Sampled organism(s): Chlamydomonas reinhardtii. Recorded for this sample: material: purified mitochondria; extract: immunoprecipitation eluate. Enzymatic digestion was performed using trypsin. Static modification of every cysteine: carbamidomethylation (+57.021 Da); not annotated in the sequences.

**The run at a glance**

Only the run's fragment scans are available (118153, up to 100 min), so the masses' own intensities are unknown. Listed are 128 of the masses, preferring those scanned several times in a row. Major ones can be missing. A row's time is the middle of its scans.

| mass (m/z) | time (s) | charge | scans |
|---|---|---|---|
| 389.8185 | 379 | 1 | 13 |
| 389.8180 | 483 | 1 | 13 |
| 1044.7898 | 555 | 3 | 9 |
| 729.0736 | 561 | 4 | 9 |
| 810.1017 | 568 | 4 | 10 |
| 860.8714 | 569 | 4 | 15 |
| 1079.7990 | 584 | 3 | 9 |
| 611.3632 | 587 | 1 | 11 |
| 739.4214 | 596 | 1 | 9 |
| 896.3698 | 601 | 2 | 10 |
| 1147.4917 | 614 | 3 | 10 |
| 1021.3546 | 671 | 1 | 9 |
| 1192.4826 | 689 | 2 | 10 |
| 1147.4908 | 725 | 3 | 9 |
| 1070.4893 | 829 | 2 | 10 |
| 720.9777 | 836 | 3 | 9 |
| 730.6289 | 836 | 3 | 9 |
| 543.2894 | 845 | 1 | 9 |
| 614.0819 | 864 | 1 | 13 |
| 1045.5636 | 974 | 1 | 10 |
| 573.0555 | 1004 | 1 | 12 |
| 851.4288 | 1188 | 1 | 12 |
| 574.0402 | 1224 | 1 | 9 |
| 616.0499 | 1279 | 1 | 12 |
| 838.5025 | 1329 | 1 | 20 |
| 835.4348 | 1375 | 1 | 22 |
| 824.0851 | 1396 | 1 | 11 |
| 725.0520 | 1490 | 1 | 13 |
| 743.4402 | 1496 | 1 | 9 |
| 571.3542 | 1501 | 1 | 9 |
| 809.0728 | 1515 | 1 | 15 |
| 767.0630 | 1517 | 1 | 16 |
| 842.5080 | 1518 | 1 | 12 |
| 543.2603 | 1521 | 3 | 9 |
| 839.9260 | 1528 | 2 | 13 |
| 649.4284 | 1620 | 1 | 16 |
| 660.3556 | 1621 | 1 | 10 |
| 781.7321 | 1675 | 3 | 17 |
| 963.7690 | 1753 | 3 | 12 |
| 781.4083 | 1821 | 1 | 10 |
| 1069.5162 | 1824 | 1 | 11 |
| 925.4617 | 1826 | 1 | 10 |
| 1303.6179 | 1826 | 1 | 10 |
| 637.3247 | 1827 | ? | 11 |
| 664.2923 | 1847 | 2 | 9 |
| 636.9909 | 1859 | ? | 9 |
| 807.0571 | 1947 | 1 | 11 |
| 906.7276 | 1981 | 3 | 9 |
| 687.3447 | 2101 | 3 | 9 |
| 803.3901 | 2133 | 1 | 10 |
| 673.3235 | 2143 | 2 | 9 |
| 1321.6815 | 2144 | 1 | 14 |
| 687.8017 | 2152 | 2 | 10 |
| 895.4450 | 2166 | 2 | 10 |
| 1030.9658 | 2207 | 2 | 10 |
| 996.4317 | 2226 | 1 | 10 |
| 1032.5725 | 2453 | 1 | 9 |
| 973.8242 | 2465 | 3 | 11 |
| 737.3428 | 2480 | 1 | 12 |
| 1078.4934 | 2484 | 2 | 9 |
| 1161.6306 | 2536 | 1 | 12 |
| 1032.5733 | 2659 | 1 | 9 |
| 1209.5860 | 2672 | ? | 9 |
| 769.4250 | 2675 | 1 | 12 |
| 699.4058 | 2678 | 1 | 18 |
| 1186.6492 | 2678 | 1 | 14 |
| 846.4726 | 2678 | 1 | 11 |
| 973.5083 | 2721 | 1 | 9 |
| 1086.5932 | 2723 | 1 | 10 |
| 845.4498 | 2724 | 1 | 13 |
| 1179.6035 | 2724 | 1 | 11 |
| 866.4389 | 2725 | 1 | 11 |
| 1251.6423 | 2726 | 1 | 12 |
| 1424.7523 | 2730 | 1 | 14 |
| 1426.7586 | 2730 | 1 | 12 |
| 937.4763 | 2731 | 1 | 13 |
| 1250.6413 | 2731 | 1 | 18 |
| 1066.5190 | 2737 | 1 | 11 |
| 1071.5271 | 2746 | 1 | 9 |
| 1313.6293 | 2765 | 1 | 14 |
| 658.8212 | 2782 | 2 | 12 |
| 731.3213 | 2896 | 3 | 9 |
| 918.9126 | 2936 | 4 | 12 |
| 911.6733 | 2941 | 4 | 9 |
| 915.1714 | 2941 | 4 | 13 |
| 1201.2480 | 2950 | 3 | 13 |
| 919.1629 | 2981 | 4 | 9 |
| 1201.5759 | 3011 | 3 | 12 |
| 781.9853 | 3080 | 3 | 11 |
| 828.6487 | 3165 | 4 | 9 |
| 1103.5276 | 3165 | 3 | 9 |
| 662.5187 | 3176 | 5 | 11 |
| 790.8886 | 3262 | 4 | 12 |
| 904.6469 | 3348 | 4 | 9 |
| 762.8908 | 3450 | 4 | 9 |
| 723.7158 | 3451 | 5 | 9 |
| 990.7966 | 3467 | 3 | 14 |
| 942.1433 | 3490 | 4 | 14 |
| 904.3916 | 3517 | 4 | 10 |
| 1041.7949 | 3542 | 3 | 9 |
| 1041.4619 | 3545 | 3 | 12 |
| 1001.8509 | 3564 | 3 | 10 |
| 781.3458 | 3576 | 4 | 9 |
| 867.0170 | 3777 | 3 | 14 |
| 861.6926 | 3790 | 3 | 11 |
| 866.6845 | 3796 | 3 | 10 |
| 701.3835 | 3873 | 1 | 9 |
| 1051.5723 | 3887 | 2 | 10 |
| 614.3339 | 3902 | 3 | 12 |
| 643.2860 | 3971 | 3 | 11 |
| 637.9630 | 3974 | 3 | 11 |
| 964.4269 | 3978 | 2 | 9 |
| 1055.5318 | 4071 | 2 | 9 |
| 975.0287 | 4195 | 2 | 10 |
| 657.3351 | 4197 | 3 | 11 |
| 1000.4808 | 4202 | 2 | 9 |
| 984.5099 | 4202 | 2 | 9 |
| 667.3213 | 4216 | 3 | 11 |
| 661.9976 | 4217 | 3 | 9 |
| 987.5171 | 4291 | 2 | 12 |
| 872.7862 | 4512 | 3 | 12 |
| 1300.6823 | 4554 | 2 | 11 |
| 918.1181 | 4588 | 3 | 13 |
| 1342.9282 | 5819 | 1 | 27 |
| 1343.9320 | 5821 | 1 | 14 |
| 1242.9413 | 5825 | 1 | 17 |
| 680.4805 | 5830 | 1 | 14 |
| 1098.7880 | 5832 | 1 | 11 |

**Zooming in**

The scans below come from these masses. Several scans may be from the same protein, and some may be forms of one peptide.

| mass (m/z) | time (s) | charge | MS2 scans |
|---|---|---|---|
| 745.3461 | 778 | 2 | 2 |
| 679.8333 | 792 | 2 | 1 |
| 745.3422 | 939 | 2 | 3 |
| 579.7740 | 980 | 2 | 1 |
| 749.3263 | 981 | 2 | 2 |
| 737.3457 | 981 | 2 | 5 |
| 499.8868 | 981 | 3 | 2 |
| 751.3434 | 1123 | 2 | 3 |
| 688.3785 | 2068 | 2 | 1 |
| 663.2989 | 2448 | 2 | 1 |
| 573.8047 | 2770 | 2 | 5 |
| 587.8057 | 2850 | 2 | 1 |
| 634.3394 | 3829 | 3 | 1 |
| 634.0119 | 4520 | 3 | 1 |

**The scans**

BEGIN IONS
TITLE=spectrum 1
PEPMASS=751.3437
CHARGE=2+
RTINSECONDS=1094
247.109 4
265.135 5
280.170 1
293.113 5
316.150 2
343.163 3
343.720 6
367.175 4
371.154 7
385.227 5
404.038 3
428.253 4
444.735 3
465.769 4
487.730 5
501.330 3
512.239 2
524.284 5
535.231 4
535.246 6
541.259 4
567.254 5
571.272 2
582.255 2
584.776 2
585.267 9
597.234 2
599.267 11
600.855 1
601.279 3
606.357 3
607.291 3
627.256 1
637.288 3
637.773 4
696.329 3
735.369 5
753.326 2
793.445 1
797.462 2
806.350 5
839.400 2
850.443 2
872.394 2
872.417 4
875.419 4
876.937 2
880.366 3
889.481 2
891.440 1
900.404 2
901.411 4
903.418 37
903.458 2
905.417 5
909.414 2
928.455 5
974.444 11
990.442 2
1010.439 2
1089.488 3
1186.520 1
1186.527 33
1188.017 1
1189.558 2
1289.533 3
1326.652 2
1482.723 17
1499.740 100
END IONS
Assignments: y_5 535.246, y_8 +AEA 806.350, y_9 +P 903.418, y_10 +A 974.444, y_10²⁺ 487.730, y_11 +D 1089.488, y_12 +P 1186.527, y_13²⁺ +S 637.288, b_3 +DLS 316.150, b_6 +PDA 599.267, b_7 +P 696.329, y_12-H2O²⁺ 584.776, y_12-NH3²⁺ 585.267, a_6 571.272, int SPDA 371.154
Assignment: DLSPDAPAEAST(fo)SGR
Probability: 0.30
Alternative assignments: DLSPDAPAEAS(fo)TSGR (0.30); DLSPDAPAEASTS(fo)GR (0.30)
Protein: Uncharacterized protein (CHLRE_02g077200v5, A0A2K3E093)

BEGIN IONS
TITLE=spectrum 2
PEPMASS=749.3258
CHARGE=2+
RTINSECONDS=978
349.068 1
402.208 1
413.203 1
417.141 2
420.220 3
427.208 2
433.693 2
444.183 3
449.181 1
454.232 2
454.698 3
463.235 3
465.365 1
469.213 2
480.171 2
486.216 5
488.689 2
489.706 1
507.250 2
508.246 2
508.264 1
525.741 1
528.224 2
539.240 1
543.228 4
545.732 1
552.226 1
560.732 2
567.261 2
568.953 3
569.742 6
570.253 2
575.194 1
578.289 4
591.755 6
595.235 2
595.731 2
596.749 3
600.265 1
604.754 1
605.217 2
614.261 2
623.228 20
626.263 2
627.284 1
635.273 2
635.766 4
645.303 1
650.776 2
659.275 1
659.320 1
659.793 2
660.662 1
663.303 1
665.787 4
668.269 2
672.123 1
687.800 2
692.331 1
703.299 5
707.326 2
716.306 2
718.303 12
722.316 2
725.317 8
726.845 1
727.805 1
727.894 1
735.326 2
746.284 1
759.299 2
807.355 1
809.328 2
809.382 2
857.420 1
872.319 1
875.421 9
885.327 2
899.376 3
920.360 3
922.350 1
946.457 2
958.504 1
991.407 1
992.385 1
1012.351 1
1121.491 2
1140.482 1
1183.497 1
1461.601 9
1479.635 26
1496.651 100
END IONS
Assignments: y_4 420.220, y_5 +S 507.250, y_6 +A 578.289, y_7 +E 707.326, y_9 +PA 875.421, y_10 +A 946.457, y_11²⁺ +D(al) 543.228, y_12²⁺ +P 591.755, y_13²⁺ +S 635.273, b_4 413.203, b_6 +D(al)A 623.228, b_9 +PAE 920.360, b_10 +A 991.407, y_4-H2O 402.208, y_9-H2O 857.420, y_13-H2O²⁺ 626.263, b_6-H2O 605.217
Assignment: DLSPDAPAEASTSGR with an aluminium ion in place of three protons (+23.958 Da); the site is not settled
Probability: 0.90
Alternative assignments: nothing close
Protein: Uncharacterized protein (CHLRE_02g077200v5, A0A2K3E093)

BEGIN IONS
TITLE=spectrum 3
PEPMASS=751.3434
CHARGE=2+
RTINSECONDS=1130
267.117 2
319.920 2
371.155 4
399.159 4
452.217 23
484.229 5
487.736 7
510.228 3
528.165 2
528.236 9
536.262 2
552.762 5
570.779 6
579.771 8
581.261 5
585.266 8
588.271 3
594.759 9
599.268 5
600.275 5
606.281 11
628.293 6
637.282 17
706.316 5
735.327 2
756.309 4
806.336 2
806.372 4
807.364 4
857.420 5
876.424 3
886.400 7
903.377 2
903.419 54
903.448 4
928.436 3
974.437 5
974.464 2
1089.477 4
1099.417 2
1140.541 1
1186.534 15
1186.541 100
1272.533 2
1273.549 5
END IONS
Assignments: y_6 606.281, y_7 +E 735.327, y_8 +A 806.372, y_9 +P 903.419, y_9²⁺ 452.217, y_10 +A 974.464, y_10²⁺ 487.736, y_11 +D 1089.477, y_12 +P 1186.534, y_13 +S 1273.549, y_13²⁺ 637.282, b_5 528.236, b_6 +A 599.268, y_6-H2O 588.271, y_9-NH3 886.400, y_12-NH3²⁺ 585.266, y_13-H2O²⁺ 628.293, b_5-H2O 510.228, b_6-H2O 581.261, int SPDA 371.155
Assignment: DLSPDAPAEAST(fo)SGR
Probability: 0.30
Alternative assignments: DLSPDAPAEAS(fo)TSGR (0.30); DLSPDAPAEASTS(fo)GR (0.30)
Protein: Uncharacterized protein (CHLRE_02g077200v5, A0A2K3E093)

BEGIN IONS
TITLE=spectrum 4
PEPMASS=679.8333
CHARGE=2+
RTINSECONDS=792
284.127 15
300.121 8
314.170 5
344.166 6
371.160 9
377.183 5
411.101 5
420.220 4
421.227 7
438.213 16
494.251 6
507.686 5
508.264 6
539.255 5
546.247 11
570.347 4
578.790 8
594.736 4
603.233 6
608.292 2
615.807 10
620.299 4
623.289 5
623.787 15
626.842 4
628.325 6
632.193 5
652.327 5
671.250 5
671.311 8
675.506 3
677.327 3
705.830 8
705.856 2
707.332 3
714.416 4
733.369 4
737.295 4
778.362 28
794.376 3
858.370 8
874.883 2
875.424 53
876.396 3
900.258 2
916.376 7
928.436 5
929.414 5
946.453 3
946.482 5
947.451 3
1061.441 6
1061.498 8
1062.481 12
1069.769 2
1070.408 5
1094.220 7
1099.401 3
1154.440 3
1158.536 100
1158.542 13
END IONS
Compared with scan 2, this peptide measures about 138.98 Da lighter. Recurring here: scan 2's y_4, y_7, y_9 and y_10.
Assignments: y_4 420.220, y_7 +EAS 707.332, y_8 +A 778.362, y_9 +P 875.424, y_9²⁺ 438.213, y_10 +A 946.453, y_11 +D 1061.498, y_12 +P 1158.536, y_13²⁺ +S 623.289, b_7 652.327, y_10-H2O 928.436, p-NH3²⁺ 671.311, int SPD 300.121, y_10 isotope 947.451
Assignment: LSPDAPAEASTSGR
Probability: 0.99
Alternative assignments: nothing close
Protein: Uncharacterized protein (CHLRE_02g077200v5, A0A2K3E093)

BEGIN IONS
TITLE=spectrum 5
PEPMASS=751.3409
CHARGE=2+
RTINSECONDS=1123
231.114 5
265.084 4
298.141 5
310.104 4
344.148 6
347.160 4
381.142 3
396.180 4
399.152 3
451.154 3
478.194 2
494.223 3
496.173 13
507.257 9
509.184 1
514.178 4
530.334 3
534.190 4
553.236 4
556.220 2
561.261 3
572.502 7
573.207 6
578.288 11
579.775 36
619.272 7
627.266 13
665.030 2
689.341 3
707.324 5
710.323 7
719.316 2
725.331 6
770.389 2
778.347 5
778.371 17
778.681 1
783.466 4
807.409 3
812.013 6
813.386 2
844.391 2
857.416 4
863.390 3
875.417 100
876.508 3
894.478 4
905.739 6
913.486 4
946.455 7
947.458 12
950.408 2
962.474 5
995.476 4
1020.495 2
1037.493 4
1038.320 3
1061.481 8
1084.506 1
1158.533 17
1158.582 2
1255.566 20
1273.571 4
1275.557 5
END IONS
Compared with scan 2, this peptide measures about 4.03 Da heavier. Shared peaks include scan 2's y_5, y_6, y_7, y_9 and y_10. Shifted by that mass: scan 2's b_6 to 627.266.
Assignments: y_5 507.257, y_6 +A 578.288, y_7 +E 707.324, y_8 +A 778.371, y_9 +P 875.417, y_10 +A 946.455, y_11 +D 1061.481, y_12 +P 1158.533, y_12²⁺ 579.775, y_13 +S(fo) 1273.571, b_3 +DLS(fo) 344.148, b_5 +PD 556.220, b_6 +A 627.266, y_6-NH3 561.261, y_9-H2O 857.416, y_13-H2O 1255.566, int PAE 298.141, int S(fo)PDA 399.152
Assignment: DLS(fo)PDAPAEASTSGR
Probability: 0.90
Alternative assignments: nothing close
Protein: Uncharacterized protein (CHLRE_02g077200v5, A0A2K3E093)

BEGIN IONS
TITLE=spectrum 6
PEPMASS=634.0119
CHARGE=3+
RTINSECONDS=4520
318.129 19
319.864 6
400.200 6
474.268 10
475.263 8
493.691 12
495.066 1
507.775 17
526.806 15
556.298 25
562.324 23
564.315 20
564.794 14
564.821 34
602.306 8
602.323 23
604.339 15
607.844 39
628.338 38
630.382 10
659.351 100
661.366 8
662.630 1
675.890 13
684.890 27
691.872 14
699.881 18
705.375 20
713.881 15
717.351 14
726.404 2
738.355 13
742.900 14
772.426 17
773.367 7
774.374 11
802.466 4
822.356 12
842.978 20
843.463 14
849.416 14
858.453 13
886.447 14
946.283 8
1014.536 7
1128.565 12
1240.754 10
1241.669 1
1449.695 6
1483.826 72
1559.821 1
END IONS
Assignments: y_4 474.268, y_6 +GA 602.323, y_7 +G 659.351, y_8 +L 772.426, y_12 1240.754, y_13²⁺ +Q 684.890, y_14 +D 1483.826, b_7 773.367, b_8 +L 886.447, b_10²⁺ +NK 564.794, b_11 +L 1241.669, b_14²⁺ +GGA 713.881, y_13-H2O²⁺ 675.890, b_14-NH3²⁺ 705.375, a_8 858.453, p-NH3³⁺ 628.338
Assignment: DTSLDQLLNKLGGAIEGR
Probability: 0.99
Alternative assignments: nothing close
Protein: Uncharacterized protein (CHLRE_02g077200v5, A0A2K3E093)

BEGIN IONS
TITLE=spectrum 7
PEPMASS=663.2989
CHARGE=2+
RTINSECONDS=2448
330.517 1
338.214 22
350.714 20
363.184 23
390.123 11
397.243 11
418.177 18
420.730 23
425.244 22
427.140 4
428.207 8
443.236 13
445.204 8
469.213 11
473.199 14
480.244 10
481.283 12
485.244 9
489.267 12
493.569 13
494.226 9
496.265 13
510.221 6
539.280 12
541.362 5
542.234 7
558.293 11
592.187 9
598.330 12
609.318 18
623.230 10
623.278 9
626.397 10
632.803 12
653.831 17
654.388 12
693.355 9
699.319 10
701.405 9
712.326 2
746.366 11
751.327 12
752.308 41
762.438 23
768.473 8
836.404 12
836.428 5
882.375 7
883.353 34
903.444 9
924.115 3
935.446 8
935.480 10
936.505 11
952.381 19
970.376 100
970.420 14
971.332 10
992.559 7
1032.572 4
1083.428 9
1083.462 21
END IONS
Assignments: y_3 +N(deam)TK 363.184, y_4 +M 494.226, y_5 +E 623.278, y_6 +E 752.308, y_7 +M 883.353, y_8 +S 970.376, y_9 +L 1083.462, y_9²⁺ 542.234, y_8-H2O 952.381, b_4-H2O 425.244
Assignment: ELLSMEEMN(deam)TK
Probability: 0.95
Alternative assignments: nothing close
Protein: Uncharacterized protein (CHLRE_02g077200v5, A0A2K3E093)

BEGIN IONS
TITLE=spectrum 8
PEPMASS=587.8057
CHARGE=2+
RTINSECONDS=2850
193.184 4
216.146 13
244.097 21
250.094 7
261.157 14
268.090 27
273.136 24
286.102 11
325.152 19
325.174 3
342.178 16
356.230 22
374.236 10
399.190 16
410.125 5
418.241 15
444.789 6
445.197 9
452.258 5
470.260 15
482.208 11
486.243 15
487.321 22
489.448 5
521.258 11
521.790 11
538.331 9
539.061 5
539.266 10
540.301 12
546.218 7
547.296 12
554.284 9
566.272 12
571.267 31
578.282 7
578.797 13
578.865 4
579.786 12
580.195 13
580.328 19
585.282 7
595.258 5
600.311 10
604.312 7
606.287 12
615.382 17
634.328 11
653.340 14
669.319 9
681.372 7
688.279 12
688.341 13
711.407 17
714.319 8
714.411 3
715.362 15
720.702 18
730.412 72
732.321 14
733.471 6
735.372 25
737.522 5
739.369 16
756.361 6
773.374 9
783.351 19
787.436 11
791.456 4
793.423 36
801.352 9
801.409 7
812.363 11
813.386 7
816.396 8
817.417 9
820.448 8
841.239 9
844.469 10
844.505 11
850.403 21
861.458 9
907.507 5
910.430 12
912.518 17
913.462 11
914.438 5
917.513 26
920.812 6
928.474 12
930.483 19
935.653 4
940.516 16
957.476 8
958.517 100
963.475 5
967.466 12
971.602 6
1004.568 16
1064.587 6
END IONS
Assignments: y_2 +NK 261.157, y_3 +L 374.236, y_4 +L 487.321, y_5 +Q 615.382, y_6 +D 730.412, y_8 +S(fo)L 958.517, b_4 445.197, b_6 +DQ 688.279, b_7 +L 801.352, b_8 +L 914.438, y_3-H2O 356.230, y_8-H2O 940.516, b_7-H2O 783.351, p-H2O²⁺ 578.797, int LDQL 470.260
Assignment: DTS(fo)LDQLLNK
Probability: 0.70
Alternative assignments: nothing close
Protein: Uncharacterized protein (CHLRE_02g077200v5, A0A2K3E093), if the peptide is right

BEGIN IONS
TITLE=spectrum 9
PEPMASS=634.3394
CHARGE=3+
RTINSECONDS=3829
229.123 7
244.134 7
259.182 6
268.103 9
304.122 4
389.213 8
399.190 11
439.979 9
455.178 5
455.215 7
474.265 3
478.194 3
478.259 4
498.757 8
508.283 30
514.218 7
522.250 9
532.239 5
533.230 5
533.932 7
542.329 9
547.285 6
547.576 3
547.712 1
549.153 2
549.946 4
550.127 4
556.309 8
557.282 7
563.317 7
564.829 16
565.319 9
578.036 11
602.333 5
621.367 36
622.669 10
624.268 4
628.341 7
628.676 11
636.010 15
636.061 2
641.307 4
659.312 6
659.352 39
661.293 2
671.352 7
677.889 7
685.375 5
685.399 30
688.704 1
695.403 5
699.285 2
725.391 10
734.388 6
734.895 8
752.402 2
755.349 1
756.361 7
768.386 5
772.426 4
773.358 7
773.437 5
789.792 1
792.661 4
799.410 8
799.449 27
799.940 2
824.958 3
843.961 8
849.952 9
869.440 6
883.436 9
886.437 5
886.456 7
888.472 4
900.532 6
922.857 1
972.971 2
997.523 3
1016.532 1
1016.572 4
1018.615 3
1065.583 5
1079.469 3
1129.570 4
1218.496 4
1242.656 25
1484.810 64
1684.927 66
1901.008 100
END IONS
Against scan 6, the neutral mass is about 0.98 Da heavier. Shared peaks include that scan's b_7, b_8, y_4, y_6, y_7 and y_8. Shifted by that mass: scan 6's b_11 to 1242.656, y_14 to 1484.810.
Assignments: y_4 474.265, y_6 +GA 602.333, y_7 +G 659.352, y_8 +L 772.426, y_9 +K 900.532, y_10²⁺ +N(deam) 508.283, y_11²⁺ +L 564.829, y_12²⁺ +L 621.367, y_13²⁺ +Q 685.399, y_14 +D 1484.810, y_15²⁺ +L 799.449, y_16 +S 1684.927, b_7 773.358, b_8 +L 886.456, b_10 +N(deam)K 1129.570, b_11 +L 1242.656, y_4-NH3²⁺ 229.123, y_10-H2O 997.523, y_11-NH3²⁺ 556.309, y_14-NH3²⁺ 734.388, b_4-H2O 399.190, b_5-H2O 514.218, b_7-H2O 755.349, b_8-NH3 869.440, p-H2O³⁺ 628.341, p 1901.008, p-H2O³⁺ isotope 628.676, y_14-NH3²⁺ isotope 734.895
Assignment: DTSLDQLLN(deam)KLGGAIEGR
Probability: 0.99
Alternative assignments: nothing close
Protein: Uncharacterized protein (CHLRE_02g077200v5, A0A2K3E093)

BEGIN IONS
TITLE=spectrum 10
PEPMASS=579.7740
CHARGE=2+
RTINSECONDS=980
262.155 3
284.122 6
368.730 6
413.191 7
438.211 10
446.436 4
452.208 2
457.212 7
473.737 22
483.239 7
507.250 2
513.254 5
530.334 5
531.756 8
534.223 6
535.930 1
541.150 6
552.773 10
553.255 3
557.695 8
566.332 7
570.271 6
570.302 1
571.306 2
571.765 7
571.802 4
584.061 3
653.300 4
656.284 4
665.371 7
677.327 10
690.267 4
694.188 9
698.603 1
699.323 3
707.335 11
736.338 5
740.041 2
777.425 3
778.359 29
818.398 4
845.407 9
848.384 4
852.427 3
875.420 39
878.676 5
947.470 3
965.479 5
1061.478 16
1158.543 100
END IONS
Relative to scan 4, this peptide measures about 200.12 Da lighter. Shared peaks include that scan's y_7, y_8, y_9, y_9²⁺ and y_11. Shifted by that mass: scan 4's b_7 to 452.208 (b_5 here).
Assignments: y_5 507.250, y_7 +EA 707.335, y_8 +A 778.359, y_9 +P 875.420, y_9²⁺ 438.211, y_10²⁺ +A 473.737, y_11 +D 1061.478, b_3 +PDA 284.122, b_5 +PA 452.208
Assignment: PDAPAEASTSGR
Probability: 0.99
Alternative assignments: nothing close
Protein: Uncharacterized protein (CHLRE_02g077200v5, A0A2K3E093)

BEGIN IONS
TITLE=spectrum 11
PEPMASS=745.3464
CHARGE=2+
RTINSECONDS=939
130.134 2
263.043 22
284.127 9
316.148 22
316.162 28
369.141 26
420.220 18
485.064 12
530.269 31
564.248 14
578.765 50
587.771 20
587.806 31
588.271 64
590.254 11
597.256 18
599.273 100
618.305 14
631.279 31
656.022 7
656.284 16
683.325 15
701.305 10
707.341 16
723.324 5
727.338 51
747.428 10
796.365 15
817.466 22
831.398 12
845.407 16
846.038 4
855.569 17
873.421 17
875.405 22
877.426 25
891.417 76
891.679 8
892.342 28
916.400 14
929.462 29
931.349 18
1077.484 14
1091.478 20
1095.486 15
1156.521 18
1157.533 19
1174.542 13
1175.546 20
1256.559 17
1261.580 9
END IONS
Assignments: y_4 420.220, y_7 +EAS 707.341, y_9 +P(ox)A 891.417, y_11 +DA 1077.484, y_12 +P 1174.542, y_12²⁺ 587.771, y_13 +S 1261.580, y_13²⁺ 631.279, b_3 +DLS 316.148, b_6 +PDA 599.273, y_9-H2O 873.421, y_12-H2O 1156.521, y_12-H2O²⁺ 578.765, int PDA 284.127, int PDAP(ox)AE 597.256, y_12-H2O isotope 1157.533
Assignment: DLSPDAP(ox)AEASTSGR
Probability: 0.30
Alternative assignments: nothing close
Protein: Uncharacterized protein (CHLRE_02g077200v5, A0A2K3E093), if the peptide is right

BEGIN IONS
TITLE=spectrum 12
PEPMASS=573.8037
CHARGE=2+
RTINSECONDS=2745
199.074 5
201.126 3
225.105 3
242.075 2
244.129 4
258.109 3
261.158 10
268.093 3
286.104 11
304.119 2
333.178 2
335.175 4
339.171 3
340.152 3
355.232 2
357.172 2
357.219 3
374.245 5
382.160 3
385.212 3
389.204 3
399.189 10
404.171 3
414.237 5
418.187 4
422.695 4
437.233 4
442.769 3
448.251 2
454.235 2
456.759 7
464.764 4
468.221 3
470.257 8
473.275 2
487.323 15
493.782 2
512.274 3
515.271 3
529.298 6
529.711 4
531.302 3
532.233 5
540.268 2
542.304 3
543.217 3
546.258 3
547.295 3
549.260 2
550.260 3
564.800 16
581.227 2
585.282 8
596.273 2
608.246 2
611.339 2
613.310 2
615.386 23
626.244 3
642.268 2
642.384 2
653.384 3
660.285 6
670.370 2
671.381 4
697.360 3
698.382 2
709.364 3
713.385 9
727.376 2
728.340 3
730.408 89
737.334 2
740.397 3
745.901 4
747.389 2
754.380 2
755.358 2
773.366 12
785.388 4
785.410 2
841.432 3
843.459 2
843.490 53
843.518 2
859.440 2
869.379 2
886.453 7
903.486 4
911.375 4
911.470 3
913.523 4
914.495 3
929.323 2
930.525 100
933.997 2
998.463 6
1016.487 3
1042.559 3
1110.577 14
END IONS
Against scan 6, the neutral mass is about 753.42 Da lighter. Shared peaks include that scan's b_7 and b_8. Moved by the same mass: scan 6's y_12 to 487.323 (y_4 here), y_14 to 730.408 (y_6 here).
Assignments: y_2 +NK 261.158, y_3 +L 374.245, y_4 +L 487.323, y_5 +Q 615.386, y_6 +D 730.408, y_7 +L 843.490, y_8 +S 930.525, b_3 +DTS 304.119, b_5 +LD 532.233, b_6 +Q 660.285, b_7 +L 773.366, b_8 +L 886.453, y_2-NH3 244.129, y_3-NH3 357.219, y_6-NH3 713.385, y_8-H2O²⁺ 456.759, b_2-H2O 199.074, b_3-H2O 286.104, b_4-H2O 399.189, b_6-H2O 642.268, b_7-H2O 755.358, p-H2O²⁺ 564.800, int QLL 355.232
Assignment: DTSLDQLLNK
Probability: 0.99
Alternative assignments: nothing close
Protein: Uncharacterized protein (CHLRE_02g077200v5, A0A2K3E093)

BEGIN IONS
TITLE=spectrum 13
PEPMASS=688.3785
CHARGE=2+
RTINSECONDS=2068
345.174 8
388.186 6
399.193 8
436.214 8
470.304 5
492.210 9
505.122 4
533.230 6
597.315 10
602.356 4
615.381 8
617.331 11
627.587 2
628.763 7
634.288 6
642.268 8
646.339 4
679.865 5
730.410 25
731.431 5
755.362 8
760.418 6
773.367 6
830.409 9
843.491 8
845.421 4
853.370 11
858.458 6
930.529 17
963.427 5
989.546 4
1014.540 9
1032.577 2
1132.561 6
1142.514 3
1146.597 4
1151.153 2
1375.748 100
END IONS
Against scan 12, this peptide measures about 229.15 Da heavier. Recurring here: scan 12's y_5, y_6, y_7 and y_8.
Assignments: y_5 615.381, y_6 +D 730.410, y_7 +L 843.491, y_8 +S 930.529, y_10 +DT 1146.597, b_3 +TKD 345.174, b_6 +TSL 646.339, y_9-NH3 1014.540, b_8-H2O²⁺ 436.214, p-NH3²⁺ 679.865, p 1375.748
Assignment: TKDTSLDQLLNK
Probability: 0.99
Alternative assignments: nothing close
Protein: Uncharacterized protein (CHLRE_02g077200v5, A0A2K3E093)

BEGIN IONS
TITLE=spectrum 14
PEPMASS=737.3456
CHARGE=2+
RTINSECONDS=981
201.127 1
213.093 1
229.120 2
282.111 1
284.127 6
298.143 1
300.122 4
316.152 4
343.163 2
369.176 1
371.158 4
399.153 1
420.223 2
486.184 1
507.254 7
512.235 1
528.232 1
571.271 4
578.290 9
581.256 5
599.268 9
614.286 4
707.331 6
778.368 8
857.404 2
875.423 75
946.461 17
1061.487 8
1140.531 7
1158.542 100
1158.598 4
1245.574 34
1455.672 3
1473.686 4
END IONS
Compared with scan 2, the neutral mass is about 23.96 Da lighter. Recurring here: that scan's y_4, y_5, y_6, y_7, y_9 and y_10. Shifted by that mass: that scan's b_6 to 599.268.
Assignments: y_4 420.223, y_5 +S 507.254, y_6 +A 578.290, y_7 +E 707.331, y_8 +A 778.368, y_9 +P 875.423, y_10 +A 946.461, y_11 +D 1061.487, y_12 +P 1158.542, y_13 +S 1245.574, b_2 +DL 229.120, b_3 +S 316.152, b_5 +PD 528.232, b_6 +A 599.268, y_12-H2O 1140.531, y_13-H2O²⁺ 614.286, b_3-H2O 298.143, b_6-H2O 581.256, a_6 571.271, p 1473.686, int SPD-H2O 282.111, int PDA 284.127, int SPD 300.122, int APAE 369.176, int SPDA 371.158
Assignment: DLSPDAPAEASTSGR
Probability: 0.99
Alternative assignments: nothing close
Protein: Uncharacterized protein (CHLRE_02g077200v5, A0A2K3E093)

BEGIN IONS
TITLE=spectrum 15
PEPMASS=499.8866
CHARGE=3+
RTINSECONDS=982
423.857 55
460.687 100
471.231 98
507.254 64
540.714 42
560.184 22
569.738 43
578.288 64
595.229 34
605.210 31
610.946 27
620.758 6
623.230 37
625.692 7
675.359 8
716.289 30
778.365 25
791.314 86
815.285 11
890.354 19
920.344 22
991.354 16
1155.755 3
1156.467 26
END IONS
Assignments: y_5 507.254, y_6 +A 578.288, y_8 +AE 778.365, b_6 623.230, b_8 +PA 791.314, b_9 +E 920.344, b_6-H2O 605.210, a_6 595.229
Assignment: DLSPDAPAEASTSGR + an aluminium ion in place of three protons (+23.958 Da) (site open)
Probability: 0.40
Alternative assignments: nothing close
Protein: Uncharacterized protein (CHLRE_02g077200v5, A0A2K3E093), if the peptide is right

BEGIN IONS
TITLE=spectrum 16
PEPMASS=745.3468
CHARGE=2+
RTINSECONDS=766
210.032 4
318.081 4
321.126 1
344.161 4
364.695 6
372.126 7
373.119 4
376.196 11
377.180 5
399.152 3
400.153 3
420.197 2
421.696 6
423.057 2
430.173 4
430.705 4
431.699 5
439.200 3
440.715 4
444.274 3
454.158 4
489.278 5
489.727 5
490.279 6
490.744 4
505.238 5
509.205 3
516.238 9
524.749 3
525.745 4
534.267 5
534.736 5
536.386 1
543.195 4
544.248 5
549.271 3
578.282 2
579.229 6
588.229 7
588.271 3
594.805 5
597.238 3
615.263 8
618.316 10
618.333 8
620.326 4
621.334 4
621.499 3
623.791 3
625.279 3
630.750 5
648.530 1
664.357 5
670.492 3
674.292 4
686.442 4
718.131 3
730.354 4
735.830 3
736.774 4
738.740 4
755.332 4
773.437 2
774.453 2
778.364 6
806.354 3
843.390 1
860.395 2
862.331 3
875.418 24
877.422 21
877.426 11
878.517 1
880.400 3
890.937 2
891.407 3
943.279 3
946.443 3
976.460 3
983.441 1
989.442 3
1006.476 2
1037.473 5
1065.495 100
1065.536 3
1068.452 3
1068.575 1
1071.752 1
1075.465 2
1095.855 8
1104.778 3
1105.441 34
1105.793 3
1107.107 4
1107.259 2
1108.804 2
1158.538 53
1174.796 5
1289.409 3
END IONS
Assignments: none made
Assignment: no peptide assigned

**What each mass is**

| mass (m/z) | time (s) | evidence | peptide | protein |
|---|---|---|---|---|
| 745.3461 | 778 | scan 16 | not assigned | - |
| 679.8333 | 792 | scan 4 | LSPDAPAEASTSGR | Uncharacterized protein (A0A2K3E093) |
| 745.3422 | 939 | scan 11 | DLSPDAP(ox)AEASTSGR (only a guess) | Uncharacterized protein (A0A2K3E093), if the peptide is right |
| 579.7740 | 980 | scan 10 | PDAPAEASTSGR | Uncharacterized protein (A0A2K3E093) |
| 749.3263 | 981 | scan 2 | DLSPDAPAEASTSGR with an aluminium ion in place of three protons (+23.958 Da); the site is not settled | Uncharacterized protein (A0A2K3E093) |
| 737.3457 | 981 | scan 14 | DLSPDAPAEASTSGR | Uncharacterized protein (A0A2K3E093) |
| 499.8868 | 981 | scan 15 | DLSPDAPAEASTSGR + an aluminium ion in place of three protons (+23.958 Da) (site open) (only a guess) | Uncharacterized protein (A0A2K3E093), if the peptide is right |
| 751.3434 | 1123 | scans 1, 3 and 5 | DLS(fo)PDAPAEASTSGR | Uncharacterized protein (A0A2K3E093) |
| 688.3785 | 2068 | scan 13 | TKDTSLDQLLNK | Uncharacterized protein (A0A2K3E093) |
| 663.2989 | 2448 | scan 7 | ELLSMEEMN(deam)TK | Uncharacterized protein (A0A2K3E093) |
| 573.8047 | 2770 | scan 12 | DTSLDQLLNK | Uncharacterized protein (A0A2K3E093) |
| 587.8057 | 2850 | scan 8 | DTS(fo)LDQLLNK (uncertain) | Uncharacterized protein (A0A2K3E093), if the peptide is right |
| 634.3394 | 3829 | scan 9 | DTSLDQLLN(deam)KLGGAIEGR | Uncharacterized protein (A0A2K3E093) |
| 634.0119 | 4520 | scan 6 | DTSLDQLLNKLGGAIEGR | Uncharacterized protein (A0A2K3E093) |

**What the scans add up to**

- Scans 1, 2, 3, 4, 5, 6, 7, 9, 10, 12, 13 and 14: 7 peptides of Uncharacterized protein (CHLRE_02g077200v5, A0A2K3E093). These scans cover residues 3-46 of its 273 residues. Scans 8, 11 and 15 may belong here too.